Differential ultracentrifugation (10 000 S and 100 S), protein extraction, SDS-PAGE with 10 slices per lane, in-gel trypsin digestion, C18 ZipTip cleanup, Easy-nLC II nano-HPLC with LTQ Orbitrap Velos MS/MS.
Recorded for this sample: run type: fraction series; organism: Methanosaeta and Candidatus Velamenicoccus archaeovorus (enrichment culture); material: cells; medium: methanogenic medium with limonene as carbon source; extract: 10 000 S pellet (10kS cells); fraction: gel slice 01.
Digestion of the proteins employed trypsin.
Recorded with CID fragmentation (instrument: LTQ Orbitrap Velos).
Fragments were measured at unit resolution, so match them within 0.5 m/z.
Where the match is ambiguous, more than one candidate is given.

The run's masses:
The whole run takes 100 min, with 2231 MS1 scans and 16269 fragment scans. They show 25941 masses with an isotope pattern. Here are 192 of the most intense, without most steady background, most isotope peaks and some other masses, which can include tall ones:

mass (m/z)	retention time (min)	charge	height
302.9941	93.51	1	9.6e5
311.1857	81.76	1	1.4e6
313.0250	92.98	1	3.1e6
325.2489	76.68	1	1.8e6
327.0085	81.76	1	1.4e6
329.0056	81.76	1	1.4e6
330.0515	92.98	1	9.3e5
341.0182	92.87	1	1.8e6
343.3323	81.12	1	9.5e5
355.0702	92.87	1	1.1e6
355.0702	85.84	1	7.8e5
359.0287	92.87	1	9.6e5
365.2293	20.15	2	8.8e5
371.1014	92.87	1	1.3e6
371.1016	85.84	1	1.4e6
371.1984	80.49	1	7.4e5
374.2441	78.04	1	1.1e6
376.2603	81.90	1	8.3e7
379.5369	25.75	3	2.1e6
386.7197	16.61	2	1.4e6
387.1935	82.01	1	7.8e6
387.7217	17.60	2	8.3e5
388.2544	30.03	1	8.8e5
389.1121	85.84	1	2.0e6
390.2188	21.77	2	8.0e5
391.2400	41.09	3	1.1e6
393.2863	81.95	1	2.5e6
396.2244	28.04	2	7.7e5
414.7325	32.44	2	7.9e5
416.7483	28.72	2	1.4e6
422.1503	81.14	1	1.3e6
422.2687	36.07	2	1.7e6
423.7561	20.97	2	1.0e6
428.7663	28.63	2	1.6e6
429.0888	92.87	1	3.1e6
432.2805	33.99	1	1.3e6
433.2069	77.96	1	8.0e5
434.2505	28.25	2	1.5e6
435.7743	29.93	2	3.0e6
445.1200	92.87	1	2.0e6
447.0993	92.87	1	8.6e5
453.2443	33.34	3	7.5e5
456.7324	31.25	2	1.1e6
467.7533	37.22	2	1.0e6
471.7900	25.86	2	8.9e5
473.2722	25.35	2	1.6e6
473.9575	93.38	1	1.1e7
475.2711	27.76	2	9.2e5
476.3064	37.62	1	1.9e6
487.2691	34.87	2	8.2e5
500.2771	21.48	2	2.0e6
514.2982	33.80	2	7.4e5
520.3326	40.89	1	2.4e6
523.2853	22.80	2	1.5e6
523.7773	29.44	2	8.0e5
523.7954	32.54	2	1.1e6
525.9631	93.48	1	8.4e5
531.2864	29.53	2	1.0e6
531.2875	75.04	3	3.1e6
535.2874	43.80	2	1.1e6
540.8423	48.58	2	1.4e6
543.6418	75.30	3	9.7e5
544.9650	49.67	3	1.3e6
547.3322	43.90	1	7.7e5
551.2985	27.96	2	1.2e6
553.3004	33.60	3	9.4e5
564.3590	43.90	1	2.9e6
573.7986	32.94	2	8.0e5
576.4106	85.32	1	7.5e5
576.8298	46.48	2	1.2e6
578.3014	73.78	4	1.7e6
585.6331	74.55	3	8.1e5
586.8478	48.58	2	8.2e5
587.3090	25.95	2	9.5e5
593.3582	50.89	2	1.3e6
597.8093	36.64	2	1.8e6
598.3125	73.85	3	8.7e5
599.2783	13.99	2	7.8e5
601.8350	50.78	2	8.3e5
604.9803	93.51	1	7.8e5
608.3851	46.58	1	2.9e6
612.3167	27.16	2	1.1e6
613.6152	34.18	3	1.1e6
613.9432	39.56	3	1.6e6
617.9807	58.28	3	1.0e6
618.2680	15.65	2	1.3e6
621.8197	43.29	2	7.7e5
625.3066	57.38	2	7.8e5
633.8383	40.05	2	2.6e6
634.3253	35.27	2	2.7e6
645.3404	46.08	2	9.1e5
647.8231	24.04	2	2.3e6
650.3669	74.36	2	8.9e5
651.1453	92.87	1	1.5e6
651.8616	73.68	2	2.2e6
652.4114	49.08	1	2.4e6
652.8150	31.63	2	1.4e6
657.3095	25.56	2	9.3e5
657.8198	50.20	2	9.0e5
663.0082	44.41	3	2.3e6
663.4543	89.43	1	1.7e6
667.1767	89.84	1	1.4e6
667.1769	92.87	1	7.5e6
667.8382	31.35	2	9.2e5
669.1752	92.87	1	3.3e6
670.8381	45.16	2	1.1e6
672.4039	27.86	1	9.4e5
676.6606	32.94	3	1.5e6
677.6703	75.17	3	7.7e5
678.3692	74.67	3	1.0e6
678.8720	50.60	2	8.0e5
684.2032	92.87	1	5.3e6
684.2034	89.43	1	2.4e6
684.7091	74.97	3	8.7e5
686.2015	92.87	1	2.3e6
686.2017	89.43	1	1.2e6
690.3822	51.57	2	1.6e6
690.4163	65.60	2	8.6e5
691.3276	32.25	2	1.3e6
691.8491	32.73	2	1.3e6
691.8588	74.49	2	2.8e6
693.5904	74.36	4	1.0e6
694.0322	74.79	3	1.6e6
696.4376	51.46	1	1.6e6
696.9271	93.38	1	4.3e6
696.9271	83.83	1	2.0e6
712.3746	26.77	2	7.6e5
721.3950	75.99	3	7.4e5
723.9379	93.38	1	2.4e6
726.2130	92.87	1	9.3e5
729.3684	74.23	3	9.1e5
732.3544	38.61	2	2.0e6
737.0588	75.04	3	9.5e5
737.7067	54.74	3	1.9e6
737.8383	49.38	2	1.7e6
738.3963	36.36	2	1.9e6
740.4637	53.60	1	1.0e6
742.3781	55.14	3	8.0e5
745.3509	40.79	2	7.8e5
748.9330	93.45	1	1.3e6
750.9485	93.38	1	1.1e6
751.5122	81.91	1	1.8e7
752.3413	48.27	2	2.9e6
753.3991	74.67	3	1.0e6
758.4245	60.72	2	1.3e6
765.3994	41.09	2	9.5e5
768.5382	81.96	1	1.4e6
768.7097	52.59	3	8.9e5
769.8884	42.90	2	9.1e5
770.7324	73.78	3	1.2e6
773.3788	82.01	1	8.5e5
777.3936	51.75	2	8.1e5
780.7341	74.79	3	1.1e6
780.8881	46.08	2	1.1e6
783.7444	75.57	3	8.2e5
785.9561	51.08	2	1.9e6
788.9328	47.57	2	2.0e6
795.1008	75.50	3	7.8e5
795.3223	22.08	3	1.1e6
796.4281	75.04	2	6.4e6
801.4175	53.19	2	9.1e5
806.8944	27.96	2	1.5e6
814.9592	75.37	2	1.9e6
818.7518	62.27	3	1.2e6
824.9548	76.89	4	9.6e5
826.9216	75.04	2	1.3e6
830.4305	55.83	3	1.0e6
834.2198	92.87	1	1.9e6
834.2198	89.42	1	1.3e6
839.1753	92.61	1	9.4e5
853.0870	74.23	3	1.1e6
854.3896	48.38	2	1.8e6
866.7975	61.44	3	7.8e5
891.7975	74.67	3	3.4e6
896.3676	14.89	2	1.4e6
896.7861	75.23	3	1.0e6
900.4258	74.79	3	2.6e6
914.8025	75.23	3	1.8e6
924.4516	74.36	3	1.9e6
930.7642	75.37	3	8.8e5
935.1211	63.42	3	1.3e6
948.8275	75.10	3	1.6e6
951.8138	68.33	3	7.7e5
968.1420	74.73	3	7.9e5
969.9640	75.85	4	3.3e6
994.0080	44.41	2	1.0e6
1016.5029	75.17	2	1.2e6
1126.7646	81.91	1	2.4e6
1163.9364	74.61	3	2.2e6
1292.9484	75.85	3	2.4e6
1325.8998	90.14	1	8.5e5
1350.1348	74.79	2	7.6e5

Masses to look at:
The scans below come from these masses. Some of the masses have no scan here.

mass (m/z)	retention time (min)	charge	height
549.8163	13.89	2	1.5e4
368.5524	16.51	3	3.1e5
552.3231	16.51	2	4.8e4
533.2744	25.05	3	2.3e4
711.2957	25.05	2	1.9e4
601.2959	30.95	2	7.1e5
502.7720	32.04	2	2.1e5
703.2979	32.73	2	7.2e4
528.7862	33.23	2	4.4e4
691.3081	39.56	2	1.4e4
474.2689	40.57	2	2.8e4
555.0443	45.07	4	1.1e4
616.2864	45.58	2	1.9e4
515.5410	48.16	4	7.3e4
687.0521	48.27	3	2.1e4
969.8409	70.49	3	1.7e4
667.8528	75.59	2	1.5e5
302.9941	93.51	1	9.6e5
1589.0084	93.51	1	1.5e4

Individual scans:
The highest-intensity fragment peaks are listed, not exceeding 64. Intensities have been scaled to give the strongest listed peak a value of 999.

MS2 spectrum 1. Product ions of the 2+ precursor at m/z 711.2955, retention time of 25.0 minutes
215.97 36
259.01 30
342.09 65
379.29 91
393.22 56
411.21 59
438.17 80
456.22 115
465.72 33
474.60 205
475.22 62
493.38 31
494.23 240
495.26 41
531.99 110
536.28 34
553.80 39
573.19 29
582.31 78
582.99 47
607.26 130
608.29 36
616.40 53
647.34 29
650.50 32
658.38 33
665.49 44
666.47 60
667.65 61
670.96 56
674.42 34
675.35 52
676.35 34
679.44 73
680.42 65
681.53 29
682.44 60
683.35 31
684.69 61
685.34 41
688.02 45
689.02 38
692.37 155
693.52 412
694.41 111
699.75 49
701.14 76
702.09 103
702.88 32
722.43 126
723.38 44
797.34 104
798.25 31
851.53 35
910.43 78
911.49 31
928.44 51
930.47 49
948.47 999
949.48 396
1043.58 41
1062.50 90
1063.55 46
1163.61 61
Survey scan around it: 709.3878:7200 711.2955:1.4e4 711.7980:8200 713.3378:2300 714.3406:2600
Peptide call: EETNPEDIDGM(ox)R [99%]
Ion assignments:
- 948.47: y8+
- 949.48: y8+ iso1
- 494.23: y4+
- 474.60: y8++
- 607.26: y5+
- 722.43: y6+
- 456.22: b4-H2O+
- 531.99: y9++
- 797.34: b7-H2O+
- 702.09: precursor-H2O++
- 379.29: y3+
- 1062.50: y9+
- 582.31: y10++
- 910.43: b8-H2O+
- 1163.61: y10+
- 682.44: b6-H2O+
- 928.44: b8+
- 930.47: y8-H2O+
- 1063.55: y9+ iso1
- 723.38: y6+ iso1
- 495.26: y4+ iso1
- 1043.58: b9+
- 608.29: y5+ iso1
- 851.53: y7+

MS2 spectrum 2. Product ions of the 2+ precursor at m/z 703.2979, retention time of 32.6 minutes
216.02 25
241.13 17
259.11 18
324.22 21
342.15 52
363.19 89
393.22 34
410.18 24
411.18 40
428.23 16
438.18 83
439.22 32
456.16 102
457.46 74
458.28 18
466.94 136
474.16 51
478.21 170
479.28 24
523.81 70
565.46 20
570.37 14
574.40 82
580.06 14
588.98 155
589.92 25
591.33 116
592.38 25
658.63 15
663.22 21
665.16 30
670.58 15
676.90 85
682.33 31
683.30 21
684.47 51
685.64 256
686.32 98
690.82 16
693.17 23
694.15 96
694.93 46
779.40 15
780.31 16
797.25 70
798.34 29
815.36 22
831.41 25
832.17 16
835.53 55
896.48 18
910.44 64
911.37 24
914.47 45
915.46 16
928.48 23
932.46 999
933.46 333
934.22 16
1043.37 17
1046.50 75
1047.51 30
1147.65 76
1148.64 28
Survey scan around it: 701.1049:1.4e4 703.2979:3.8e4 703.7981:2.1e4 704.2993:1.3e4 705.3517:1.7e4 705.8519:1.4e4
Against scan 1, this peptide measures about 16.00 Da lighter. Recurring here: that scan's b8+. Shifted by that mass: scan 1's y3+ to 363.19, y4+ to 478.21, y5+ to 591.33, y7+ to 835.53, y8+ to 932.46.
Peptide call: EETNPEDIDGMR [99%]
Ion assignments:
- 932.46: y8+
- 933.46: y8+ iso1
- 478.21: y4+
- 466.94: y8++
- 591.33: y5+
- 456.16: b4-H2O+
- 694.15: precursor-H2O++
- 363.19: y3+
- 574.40: y10++ or y5-NH3+
- 1147.65: y10+
- 1046.50: y9+
- 523.81: y9++
- 797.25: b7-H2O+
- 910.44: b8-H2O+
- 835.53: y7+
- 342.15: b3-H2O+
- 474.16: b4+
- 914.47: y8-H2O+
- 682.33: b6-H2O+
- 1047.51: y9+ iso1
- 1148.64: y10+ iso1
- 592.38: y5+ iso1
- 479.28: y4+ iso1
- 928.48: b8+
- 815.36: b7+
- 259.11: b2+
- 241.13: b2-H2O+

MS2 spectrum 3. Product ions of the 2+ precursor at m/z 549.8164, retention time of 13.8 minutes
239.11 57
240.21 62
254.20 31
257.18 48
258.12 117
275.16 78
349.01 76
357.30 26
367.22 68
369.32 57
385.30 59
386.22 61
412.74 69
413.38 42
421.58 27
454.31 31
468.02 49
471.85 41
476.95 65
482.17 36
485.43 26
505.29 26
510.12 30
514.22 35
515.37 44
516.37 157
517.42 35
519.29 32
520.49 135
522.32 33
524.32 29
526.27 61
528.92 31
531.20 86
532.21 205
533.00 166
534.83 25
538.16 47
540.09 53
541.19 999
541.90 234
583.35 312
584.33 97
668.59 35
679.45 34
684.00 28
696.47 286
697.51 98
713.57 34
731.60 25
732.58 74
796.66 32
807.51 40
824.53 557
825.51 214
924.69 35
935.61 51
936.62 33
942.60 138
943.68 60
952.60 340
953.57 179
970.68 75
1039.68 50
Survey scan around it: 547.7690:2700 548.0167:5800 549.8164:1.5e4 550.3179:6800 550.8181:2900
Peptide call: RPISELQQK [99%]
Ion assignments:
- 541.19: precursor-H2O++
- 824.53: b7+
- 952.60: b8+
- 583.35: b5+
- 696.47: b6+
- 825.51: b7+ iso1
- 953.57: b8+ iso1
- 516.37: y4+
- 942.60: y8+
- 258.12: y2-NH3+
- 697.51: b6+ iso1
- 584.33: b5+ iso1
- 275.16: y2+
- 367.22: b3+
- 386.22: y3-NH3+
- 943.68: y8+ iso1
- 385.30: y3-H2O+
- 935.61: b8-NH3+
- 257.18: y2-H2O+
- 471.85: y8++
- 807.51: b7-NH3+
- 517.42: y4+ iso1
- 679.45: b6-NH3+
- 936.62: b8-NH3+ iso1
- 254.20: b2+
- 454.31: b4+

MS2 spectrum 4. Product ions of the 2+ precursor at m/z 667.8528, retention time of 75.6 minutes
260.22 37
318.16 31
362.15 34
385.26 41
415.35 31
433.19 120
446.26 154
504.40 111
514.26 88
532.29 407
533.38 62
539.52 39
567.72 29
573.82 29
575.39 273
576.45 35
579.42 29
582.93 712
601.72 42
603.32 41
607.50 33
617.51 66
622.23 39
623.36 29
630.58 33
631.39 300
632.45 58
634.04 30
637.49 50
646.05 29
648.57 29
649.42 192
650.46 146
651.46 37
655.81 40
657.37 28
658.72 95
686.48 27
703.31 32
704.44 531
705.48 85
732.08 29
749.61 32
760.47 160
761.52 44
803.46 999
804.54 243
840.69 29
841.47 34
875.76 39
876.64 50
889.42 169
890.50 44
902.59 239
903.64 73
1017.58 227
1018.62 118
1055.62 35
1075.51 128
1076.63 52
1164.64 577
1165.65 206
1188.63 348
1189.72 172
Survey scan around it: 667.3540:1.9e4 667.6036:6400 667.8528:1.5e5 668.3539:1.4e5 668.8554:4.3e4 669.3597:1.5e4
Peptide call: AVFDVVEEWLK [99%]
Ion assignments:
- 803.46: y6+
- 582.93: y9++
- 1164.64: y9+
- 704.44: y5+
- 532.29: b5+
- 1188.63: b10+
- 631.39: b6+
- 575.39: y4+
- 804.54: y6+ iso1
- 902.59: y7+
- 1017.58: y8+
- 1165.65: y9+ iso1
- 1189.72: b10+ iso1
- 889.42: b8+
- 760.47: b7+
- 446.26: y3+
- 1075.51: b9+
- 433.19: b4+
- 1018.62: y8+ iso1
- 658.72: precursor-H2O++
- 514.26: b5-H2O+
- 705.48: y5+ iso1
- 903.64: y7+ iso1
- 533.38: b5+ iso1
- 1076.63: b9+ iso1
- 761.52: b7+ iso1
- 890.50: b8+ iso1
- 260.22: y2+
- 576.45: y4+ iso1
- 318.16: b3+
- 415.35: b4-H2O+
- 686.48: y5-H2O+

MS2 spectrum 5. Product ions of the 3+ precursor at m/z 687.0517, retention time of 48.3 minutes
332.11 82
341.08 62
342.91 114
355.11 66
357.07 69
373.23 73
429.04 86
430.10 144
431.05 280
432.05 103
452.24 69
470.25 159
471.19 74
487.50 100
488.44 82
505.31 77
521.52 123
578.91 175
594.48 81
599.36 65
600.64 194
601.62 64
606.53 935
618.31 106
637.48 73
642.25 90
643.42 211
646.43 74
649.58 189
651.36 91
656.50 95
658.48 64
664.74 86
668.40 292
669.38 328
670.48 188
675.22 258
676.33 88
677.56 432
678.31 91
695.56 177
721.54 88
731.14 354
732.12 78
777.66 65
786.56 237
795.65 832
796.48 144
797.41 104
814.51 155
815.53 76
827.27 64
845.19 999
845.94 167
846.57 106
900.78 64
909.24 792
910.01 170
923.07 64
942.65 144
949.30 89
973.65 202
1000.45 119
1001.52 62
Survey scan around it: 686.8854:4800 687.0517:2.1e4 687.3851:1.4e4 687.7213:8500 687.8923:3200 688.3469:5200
Peptide call: IEKVEAPFGDKNLILSTGK [99%]
Ion assignments:
- 845.19: y16++
- 606.53: y17+++
- 795.65: y15++
- 909.24: y17++
- 731.14: y14++
- 973.65: y9+ or y18++
- 649.58: y18+++
- 695.56: y13++
- 470.25: b4+
- 618.31: y6+
- 487.50: y9++
- 721.54: b13++
- 664.74: b12++
- 505.31: y5+
- 452.24: b4-H2O+
- 599.36: b5+

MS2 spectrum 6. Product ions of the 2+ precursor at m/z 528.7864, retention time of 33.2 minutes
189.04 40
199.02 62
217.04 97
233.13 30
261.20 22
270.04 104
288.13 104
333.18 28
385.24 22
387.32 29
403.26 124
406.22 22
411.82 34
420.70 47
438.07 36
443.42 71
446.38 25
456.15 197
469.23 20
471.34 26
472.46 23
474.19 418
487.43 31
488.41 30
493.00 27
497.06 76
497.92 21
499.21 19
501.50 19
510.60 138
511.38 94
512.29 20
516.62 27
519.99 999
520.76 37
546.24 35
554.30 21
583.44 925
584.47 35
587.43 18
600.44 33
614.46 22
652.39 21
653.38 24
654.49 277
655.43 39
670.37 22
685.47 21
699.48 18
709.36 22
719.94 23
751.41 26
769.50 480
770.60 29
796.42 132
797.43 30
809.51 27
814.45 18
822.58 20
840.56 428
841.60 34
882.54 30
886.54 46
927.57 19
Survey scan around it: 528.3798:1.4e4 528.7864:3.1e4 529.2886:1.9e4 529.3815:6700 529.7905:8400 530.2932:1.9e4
Peptide call: DTADAPVVLR [99%]
Ion assignments:
- 519.99: precursor-H2O++
- 583.44: y5+
- 769.50: y7+
- 840.56: y8+
- 474.19: b5+
- 654.49: y6+
- 456.15: b5-H2O+
- 403.26: b4+
- 270.04: b3-H2O+
- 288.13: b3+
- 217.04: b2+
- 199.02: b2-H2O+
- 189.04: a2+
- 655.43: y6+ iso1
- 584.47: y5+ iso1
- 841.60: y8+ iso1
- 882.54: b9+
- 770.60: y7+ iso1
- 387.32: y3+
- 471.34: y9++
- 670.37: b7+
- 652.39: b7-H2O+

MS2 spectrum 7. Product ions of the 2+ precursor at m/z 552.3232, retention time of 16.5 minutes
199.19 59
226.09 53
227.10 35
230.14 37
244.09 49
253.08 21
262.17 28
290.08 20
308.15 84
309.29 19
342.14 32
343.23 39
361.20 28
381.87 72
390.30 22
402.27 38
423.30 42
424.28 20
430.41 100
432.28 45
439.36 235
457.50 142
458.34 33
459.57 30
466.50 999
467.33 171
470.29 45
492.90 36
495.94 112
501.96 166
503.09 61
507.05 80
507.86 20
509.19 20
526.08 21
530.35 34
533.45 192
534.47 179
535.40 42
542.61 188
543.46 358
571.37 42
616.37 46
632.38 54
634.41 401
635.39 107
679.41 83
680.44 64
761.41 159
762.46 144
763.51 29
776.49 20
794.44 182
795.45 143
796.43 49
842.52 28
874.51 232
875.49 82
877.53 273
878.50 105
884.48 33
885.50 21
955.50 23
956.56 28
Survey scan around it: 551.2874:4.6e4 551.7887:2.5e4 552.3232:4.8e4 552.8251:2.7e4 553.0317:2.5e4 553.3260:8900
Peptide call: LIDKTTAVSR [99%]
Ion assignments:
- 634.41: y6+
- 543.46: precursor-H2O++
- 877.53: y8+
- 439.36: y8++
- 533.45: y5+
- 495.94: y9++
- 635.39: y6+ iso1
- 878.50: y8+ iso1
- 430.41: y8-H2O++
- 381.87: y7++
- 199.19: a2+
- 244.09: y2-H2O+
- 616.37: y6-H2O+
- 470.29: b4+
- 432.28: y4+
- 571.37: b5+
- 343.23: y3-H2O+
- 342.14: b3+
- 262.17: y2+
- 361.20: y3+
- 842.52: b8+

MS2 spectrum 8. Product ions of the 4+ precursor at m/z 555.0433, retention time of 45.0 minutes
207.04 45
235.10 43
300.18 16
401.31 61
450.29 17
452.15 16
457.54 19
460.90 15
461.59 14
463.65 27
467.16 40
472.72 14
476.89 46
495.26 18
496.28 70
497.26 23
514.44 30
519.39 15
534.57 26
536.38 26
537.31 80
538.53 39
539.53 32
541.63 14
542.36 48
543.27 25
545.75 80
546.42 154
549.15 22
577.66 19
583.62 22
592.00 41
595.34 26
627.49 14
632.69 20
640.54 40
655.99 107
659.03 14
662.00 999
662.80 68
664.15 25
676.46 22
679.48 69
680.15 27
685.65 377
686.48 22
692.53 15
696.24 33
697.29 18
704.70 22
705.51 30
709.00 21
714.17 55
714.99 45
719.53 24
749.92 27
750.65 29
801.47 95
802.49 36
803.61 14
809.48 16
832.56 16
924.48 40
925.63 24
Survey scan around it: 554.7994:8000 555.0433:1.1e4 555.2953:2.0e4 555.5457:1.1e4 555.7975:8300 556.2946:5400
Peptide call: YASM(ox)LHDAGKVNIPTEILTK [99%]
Ion assignments:
- 662.00: y18+++
- 685.65: y19+++
- 801.47: y7+
- 545.75: b10++
- 207.04: a2+
- 235.10: b2+
- 802.49: y7+ iso1
- 749.92: y14++
- 595.34: b11++
- 709.00: b13++

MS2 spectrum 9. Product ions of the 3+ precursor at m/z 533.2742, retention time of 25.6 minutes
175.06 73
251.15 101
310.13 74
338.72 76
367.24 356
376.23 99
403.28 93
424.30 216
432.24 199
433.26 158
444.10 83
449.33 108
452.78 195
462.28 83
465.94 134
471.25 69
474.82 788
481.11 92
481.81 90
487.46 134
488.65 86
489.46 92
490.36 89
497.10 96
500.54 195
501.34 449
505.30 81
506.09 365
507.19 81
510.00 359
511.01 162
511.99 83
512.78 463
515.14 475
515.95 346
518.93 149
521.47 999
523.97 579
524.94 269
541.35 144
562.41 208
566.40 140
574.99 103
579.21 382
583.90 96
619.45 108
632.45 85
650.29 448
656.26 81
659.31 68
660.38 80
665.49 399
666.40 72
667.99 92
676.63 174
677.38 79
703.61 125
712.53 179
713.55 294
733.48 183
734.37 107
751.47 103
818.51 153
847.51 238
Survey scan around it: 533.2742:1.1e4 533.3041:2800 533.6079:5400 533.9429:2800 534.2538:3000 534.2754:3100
Peptide call: HIVVIGGGNTAM(ox)DAAR [99%]
Ion assignments:
- 474.82: b10++
- 501.34: b11-H2O++
- 650.29: y6+
- 579.21: y5+
- 367.24: b8++
- 847.51: b9+
- 424.30: b9++ or y8-H2O++
- 562.41: b5+
- 432.24: y4+
- 733.48: b8+
- 712.53: b15++
- 518.93: y11++
- 465.94: b10-H2O++
- 619.45: b6+
- 449.33: b4+
- 751.47: y7+
- 251.15: b2+
- 376.23: y7++
- 583.90: b12++
- 667.99: b14-H2O++
- 338.72: b7++
- 310.13: b6++
- 175.06: y1+

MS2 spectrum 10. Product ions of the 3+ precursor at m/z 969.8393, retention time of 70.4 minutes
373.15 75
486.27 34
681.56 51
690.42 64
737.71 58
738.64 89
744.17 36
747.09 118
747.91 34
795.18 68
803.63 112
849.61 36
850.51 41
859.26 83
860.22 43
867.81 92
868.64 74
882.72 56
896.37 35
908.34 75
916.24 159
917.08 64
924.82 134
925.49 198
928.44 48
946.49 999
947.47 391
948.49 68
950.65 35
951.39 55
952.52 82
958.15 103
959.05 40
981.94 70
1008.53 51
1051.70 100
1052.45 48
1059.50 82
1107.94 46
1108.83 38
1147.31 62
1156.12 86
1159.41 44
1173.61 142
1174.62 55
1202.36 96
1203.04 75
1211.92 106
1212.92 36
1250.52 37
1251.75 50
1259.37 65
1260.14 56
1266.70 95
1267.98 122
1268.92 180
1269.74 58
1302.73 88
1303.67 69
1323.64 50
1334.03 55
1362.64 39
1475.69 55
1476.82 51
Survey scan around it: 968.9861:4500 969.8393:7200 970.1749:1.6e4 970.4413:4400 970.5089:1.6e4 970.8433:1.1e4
Peptide call: QLENIGNRPDIEIIENIPYAELPEK [99%]
Ion assignments:
- 946.49: y8+
- 947.47: y8+ iso1
- 925.49: b8+
- 916.24: b16-H2O++
- 1173.61: y10+
- 924.82: b16++
- 1267.98: b22++
- 747.09: b13++
- 803.63: b14++
- 1211.92: b21++ or y21++
- 867.81: b15++
- 1302.73: y11+
- 859.26: b15-H2O++ or b15-NH3++
- 1059.50: y9+
- 373.15: y3+
- 1303.67: y11+ iso1
- 690.42: b12++
- 1174.62: y10+ iso1
- 928.44: y8-H2O+
- 1362.64: b12-NH3+
- 1250.52: b11+
- 486.27: y4+

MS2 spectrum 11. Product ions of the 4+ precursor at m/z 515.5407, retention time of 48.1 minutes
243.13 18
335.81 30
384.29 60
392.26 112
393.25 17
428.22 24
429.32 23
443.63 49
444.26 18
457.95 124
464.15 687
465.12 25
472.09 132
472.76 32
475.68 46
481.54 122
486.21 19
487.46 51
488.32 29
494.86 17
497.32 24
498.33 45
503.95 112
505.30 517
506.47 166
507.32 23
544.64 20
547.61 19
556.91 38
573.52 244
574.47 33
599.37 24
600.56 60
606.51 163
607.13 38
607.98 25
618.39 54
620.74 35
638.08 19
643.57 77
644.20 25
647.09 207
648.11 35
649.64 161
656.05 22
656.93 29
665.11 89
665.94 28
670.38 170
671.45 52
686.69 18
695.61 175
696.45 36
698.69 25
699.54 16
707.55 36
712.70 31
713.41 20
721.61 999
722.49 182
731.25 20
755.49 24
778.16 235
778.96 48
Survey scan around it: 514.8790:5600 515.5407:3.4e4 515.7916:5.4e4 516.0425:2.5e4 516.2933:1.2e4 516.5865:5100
Same neutral mass as scan 5, at another charge and at about the same time. Shared peaks include scan 5's b5+, b12++, b13++, y5+, y6+, y13++, y17+++ and y18+++.
Peptide call: IEKVEAPFGDKNLILSTGK [99%]
Ion assignments:
- 721.61: b13++
- 464.15: y13+++
- 505.30: y5+
- 573.52: y11++
- 778.16: b14++
- 647.09: y12++
- 695.61: y13++
- 670.38: b6+
- 506.47: y5+ iso1
- 606.51: y17+++
- 649.64: y18+++
- 457.95: b8++
- 481.54: b13+++
- 392.26: y4+
- 665.11: b12++
- 618.39: y6+
- 671.45: b6+ iso1
- 599.37: b5+
- 393.25: y4+ iso1

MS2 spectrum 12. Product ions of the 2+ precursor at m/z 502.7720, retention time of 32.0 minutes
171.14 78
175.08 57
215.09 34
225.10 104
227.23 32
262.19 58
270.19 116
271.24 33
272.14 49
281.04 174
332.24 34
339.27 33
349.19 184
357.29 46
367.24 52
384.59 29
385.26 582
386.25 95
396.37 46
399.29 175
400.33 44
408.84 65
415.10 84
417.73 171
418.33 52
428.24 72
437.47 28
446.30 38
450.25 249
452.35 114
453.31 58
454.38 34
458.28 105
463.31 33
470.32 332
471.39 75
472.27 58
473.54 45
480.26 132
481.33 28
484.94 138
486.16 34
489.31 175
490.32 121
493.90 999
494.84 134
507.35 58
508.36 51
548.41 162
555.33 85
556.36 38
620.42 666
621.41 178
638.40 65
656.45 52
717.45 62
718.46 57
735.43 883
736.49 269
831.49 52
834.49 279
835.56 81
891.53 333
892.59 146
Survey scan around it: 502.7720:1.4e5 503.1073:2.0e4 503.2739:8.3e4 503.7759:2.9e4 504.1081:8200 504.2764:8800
Peptide call: IGVDLGTSSR [99%]
Ion assignments:
- 493.90: precursor-H2O++
- 735.43: y7+
- 620.42: y6+
- 385.26: b4+
- 891.53: y9+
- 470.32: a5+
- 834.49: y8+
- 736.49: y7+ iso1
- 450.25: y4+
- 349.19: y3+
- 621.41: y6+ iso1
- 489.31: y5-H2O+
- 417.73: y8++
- 892.59: y9+ iso1
- 480.26: b5-H2O+
- 270.19: b3+
- 386.25: b4+ iso1
- 555.33: b6+
- 835.56: y8+ iso1
- 171.14: b2+
- 638.40: b7-H2O+
- 717.45: y7-H2O+
- 262.19: y2+
- 507.35: y5+
- 175.08: y1+
- 367.24: b4-H2O+
- 656.45: b7+
- 357.29: a4+
- 446.30: y9++
- 556.36: b6+ iso1
- 332.24: y3-NH3+
- 481.33: b5-H2O+ iso1

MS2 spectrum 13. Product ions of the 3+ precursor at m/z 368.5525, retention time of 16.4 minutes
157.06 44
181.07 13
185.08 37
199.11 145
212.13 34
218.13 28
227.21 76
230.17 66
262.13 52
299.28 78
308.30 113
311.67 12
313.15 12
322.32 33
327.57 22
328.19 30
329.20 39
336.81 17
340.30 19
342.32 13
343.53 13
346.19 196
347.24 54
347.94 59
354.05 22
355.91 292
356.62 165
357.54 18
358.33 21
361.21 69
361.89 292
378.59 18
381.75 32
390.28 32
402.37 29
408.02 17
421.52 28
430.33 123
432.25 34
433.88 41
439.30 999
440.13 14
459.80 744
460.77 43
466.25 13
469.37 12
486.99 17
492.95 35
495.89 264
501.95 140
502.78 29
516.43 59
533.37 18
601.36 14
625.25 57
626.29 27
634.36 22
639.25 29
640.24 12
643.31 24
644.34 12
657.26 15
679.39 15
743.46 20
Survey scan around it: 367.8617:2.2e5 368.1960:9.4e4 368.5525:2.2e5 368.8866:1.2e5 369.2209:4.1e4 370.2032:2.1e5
Same neutral mass as scan 7, in a different charge state and at about the same time. Shared peaks include scan 7's y2+, y3+, y4+, y6+, y7++, y8++ and y9++.
Peptide call: LIDKTTAVSR [99%]
Ion assignments:
- 439.30: y8++
- 495.89: y9++
- 199.11: a2+
- 430.33: y8-H2O++
- 227.21: b2+
- 361.21: y3+
- 262.13: y2+
- 157.06: y1-H2O+
- 432.25: y4+
- 381.75: y7++
- 634.36: y6+

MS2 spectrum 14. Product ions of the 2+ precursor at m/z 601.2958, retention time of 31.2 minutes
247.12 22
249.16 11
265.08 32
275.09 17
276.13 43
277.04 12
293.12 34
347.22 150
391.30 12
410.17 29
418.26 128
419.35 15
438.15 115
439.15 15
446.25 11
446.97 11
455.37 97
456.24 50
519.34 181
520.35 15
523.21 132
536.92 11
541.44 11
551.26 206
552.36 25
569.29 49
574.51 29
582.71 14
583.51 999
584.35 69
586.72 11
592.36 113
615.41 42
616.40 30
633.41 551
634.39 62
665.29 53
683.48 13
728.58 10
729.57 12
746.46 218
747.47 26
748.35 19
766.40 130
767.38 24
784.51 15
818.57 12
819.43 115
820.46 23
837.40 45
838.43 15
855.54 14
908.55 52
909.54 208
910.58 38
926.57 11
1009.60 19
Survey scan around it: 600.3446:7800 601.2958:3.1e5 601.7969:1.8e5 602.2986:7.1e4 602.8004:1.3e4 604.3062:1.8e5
Peptide call: EYYINTAATR [99%]
Ion assignments:
- 633.41: y6+
- 746.46: y7+
- 909.54: y8+
- 551.26: b4-H2O+
- 519.34: y5+
- 347.22: y3+
- 766.40: b6-H2O+
- 418.26: y4+
- 438.15: b3-H2O+
- 592.36: precursor-H2O++
- 455.37: y8++
- 634.39: y6+ iso1
- 665.29: b5-H2O+
- 908.55: b8-H2O+
- 456.24: b3+
- 569.29: b4+
- 837.40: b7-H2O+
- 615.41: y6-H2O+
- 910.58: y8+ iso1
- 293.12: b2+
- 265.08: a2+
- 747.47: y7+ iso1
- 552.36: b4-H2O+ iso1
- 439.15: b3-H2O+ iso1
- 419.35: y4+ iso1
- 520.35: y5+ iso1

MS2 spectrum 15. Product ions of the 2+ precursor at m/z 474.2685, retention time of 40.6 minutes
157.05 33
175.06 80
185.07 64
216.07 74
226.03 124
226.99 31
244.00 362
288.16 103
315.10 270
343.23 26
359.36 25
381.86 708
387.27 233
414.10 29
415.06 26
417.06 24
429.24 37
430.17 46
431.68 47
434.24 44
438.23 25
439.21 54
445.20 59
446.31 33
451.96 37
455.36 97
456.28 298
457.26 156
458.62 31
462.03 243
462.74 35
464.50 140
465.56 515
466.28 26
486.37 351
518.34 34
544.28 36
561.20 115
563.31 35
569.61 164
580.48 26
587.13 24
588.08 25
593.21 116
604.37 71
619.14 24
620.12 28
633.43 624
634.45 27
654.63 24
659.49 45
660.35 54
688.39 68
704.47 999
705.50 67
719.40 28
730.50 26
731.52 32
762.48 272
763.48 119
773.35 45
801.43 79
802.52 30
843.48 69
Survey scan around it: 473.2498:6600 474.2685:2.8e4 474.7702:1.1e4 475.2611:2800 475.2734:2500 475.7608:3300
Peptide call: NEAFVVLR [99%]
Ion assignments:
- 704.47: y6+
- 633.43: y5+
- 465.56: precursor-H2O++
- 244.00: b2+
- 486.37: y4+
- 315.10: b3+
- 462.03: b4+
- 387.27: y3+
- 226.03: b2-H2O+
- 561.20: b5+
- 288.16: y2+
- 175.06: y1+
- 216.07: a2+
- 705.50: y6+ iso1
- 445.20: b4-NH3+
- 660.35: b6+
- 773.35: b7+
- 544.28: b5-NH3+
- 157.05: y1-H2O+
- 634.45: y5+ iso1

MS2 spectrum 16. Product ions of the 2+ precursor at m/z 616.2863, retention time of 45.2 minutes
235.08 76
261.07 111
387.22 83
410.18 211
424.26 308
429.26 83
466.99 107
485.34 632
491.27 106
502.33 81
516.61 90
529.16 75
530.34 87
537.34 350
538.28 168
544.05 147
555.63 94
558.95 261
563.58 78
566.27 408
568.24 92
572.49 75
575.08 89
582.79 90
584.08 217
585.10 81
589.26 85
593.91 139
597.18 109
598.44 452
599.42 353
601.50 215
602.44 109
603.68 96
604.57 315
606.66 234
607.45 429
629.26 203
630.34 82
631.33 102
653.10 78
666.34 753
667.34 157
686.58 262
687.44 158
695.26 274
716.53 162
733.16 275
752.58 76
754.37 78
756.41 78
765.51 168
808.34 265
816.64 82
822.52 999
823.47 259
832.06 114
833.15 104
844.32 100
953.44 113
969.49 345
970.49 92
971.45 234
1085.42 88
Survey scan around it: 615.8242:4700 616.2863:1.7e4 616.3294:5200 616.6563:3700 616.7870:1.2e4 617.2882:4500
Peptide call: DFM(ox)GVELYNK [99%]
Ion assignments:
- 822.52: y7+
- 666.34: y5+
- 485.34: y8++
- 607.45: precursor-H2O++
- 566.27: b5+
- 537.34: y4+
- 969.49: y8+
- 424.26: y3+
- 695.26: b6+
- 808.34: b7+
- 558.95: y9++
- 823.47: y7+ iso1
- 971.45: b8+
- 410.18: b3+
- 538.28: y4+ iso1
- 765.51: y6+
- 667.34: y5+ iso1
- 953.44: b8-H2O+
- 261.07: y2+
- 970.49: y8+ iso1
- 1085.42: b9+
- 235.08: a2+

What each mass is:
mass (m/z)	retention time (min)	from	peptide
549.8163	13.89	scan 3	RPISELQQK
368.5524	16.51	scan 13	LIDKTTAVSR
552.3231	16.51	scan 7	LIDKTTAVSR
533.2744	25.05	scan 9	HIVVIGGGNTAM(ox)DAAR
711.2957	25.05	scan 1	EETNPEDIDGM(ox)R
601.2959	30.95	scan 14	EYYINTAATR
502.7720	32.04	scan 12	IGVDLGTSSR
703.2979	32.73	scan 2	EETNPEDIDGMR
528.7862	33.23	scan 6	DTADAPVVLR
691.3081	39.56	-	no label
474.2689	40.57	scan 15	NEAFVVLR
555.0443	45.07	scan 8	YASM(ox)LHDAGKVNIPTEILTK
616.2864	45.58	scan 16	DFM(ox)GVELYNK
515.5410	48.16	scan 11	IEKVEAPFGDKNLILSTGK
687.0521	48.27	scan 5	IEKVEAPFGDKNLILSTGK
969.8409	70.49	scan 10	QLENIGNRPDIEIIENIPYAELPEK
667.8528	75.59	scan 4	AVFDVVEEWLK
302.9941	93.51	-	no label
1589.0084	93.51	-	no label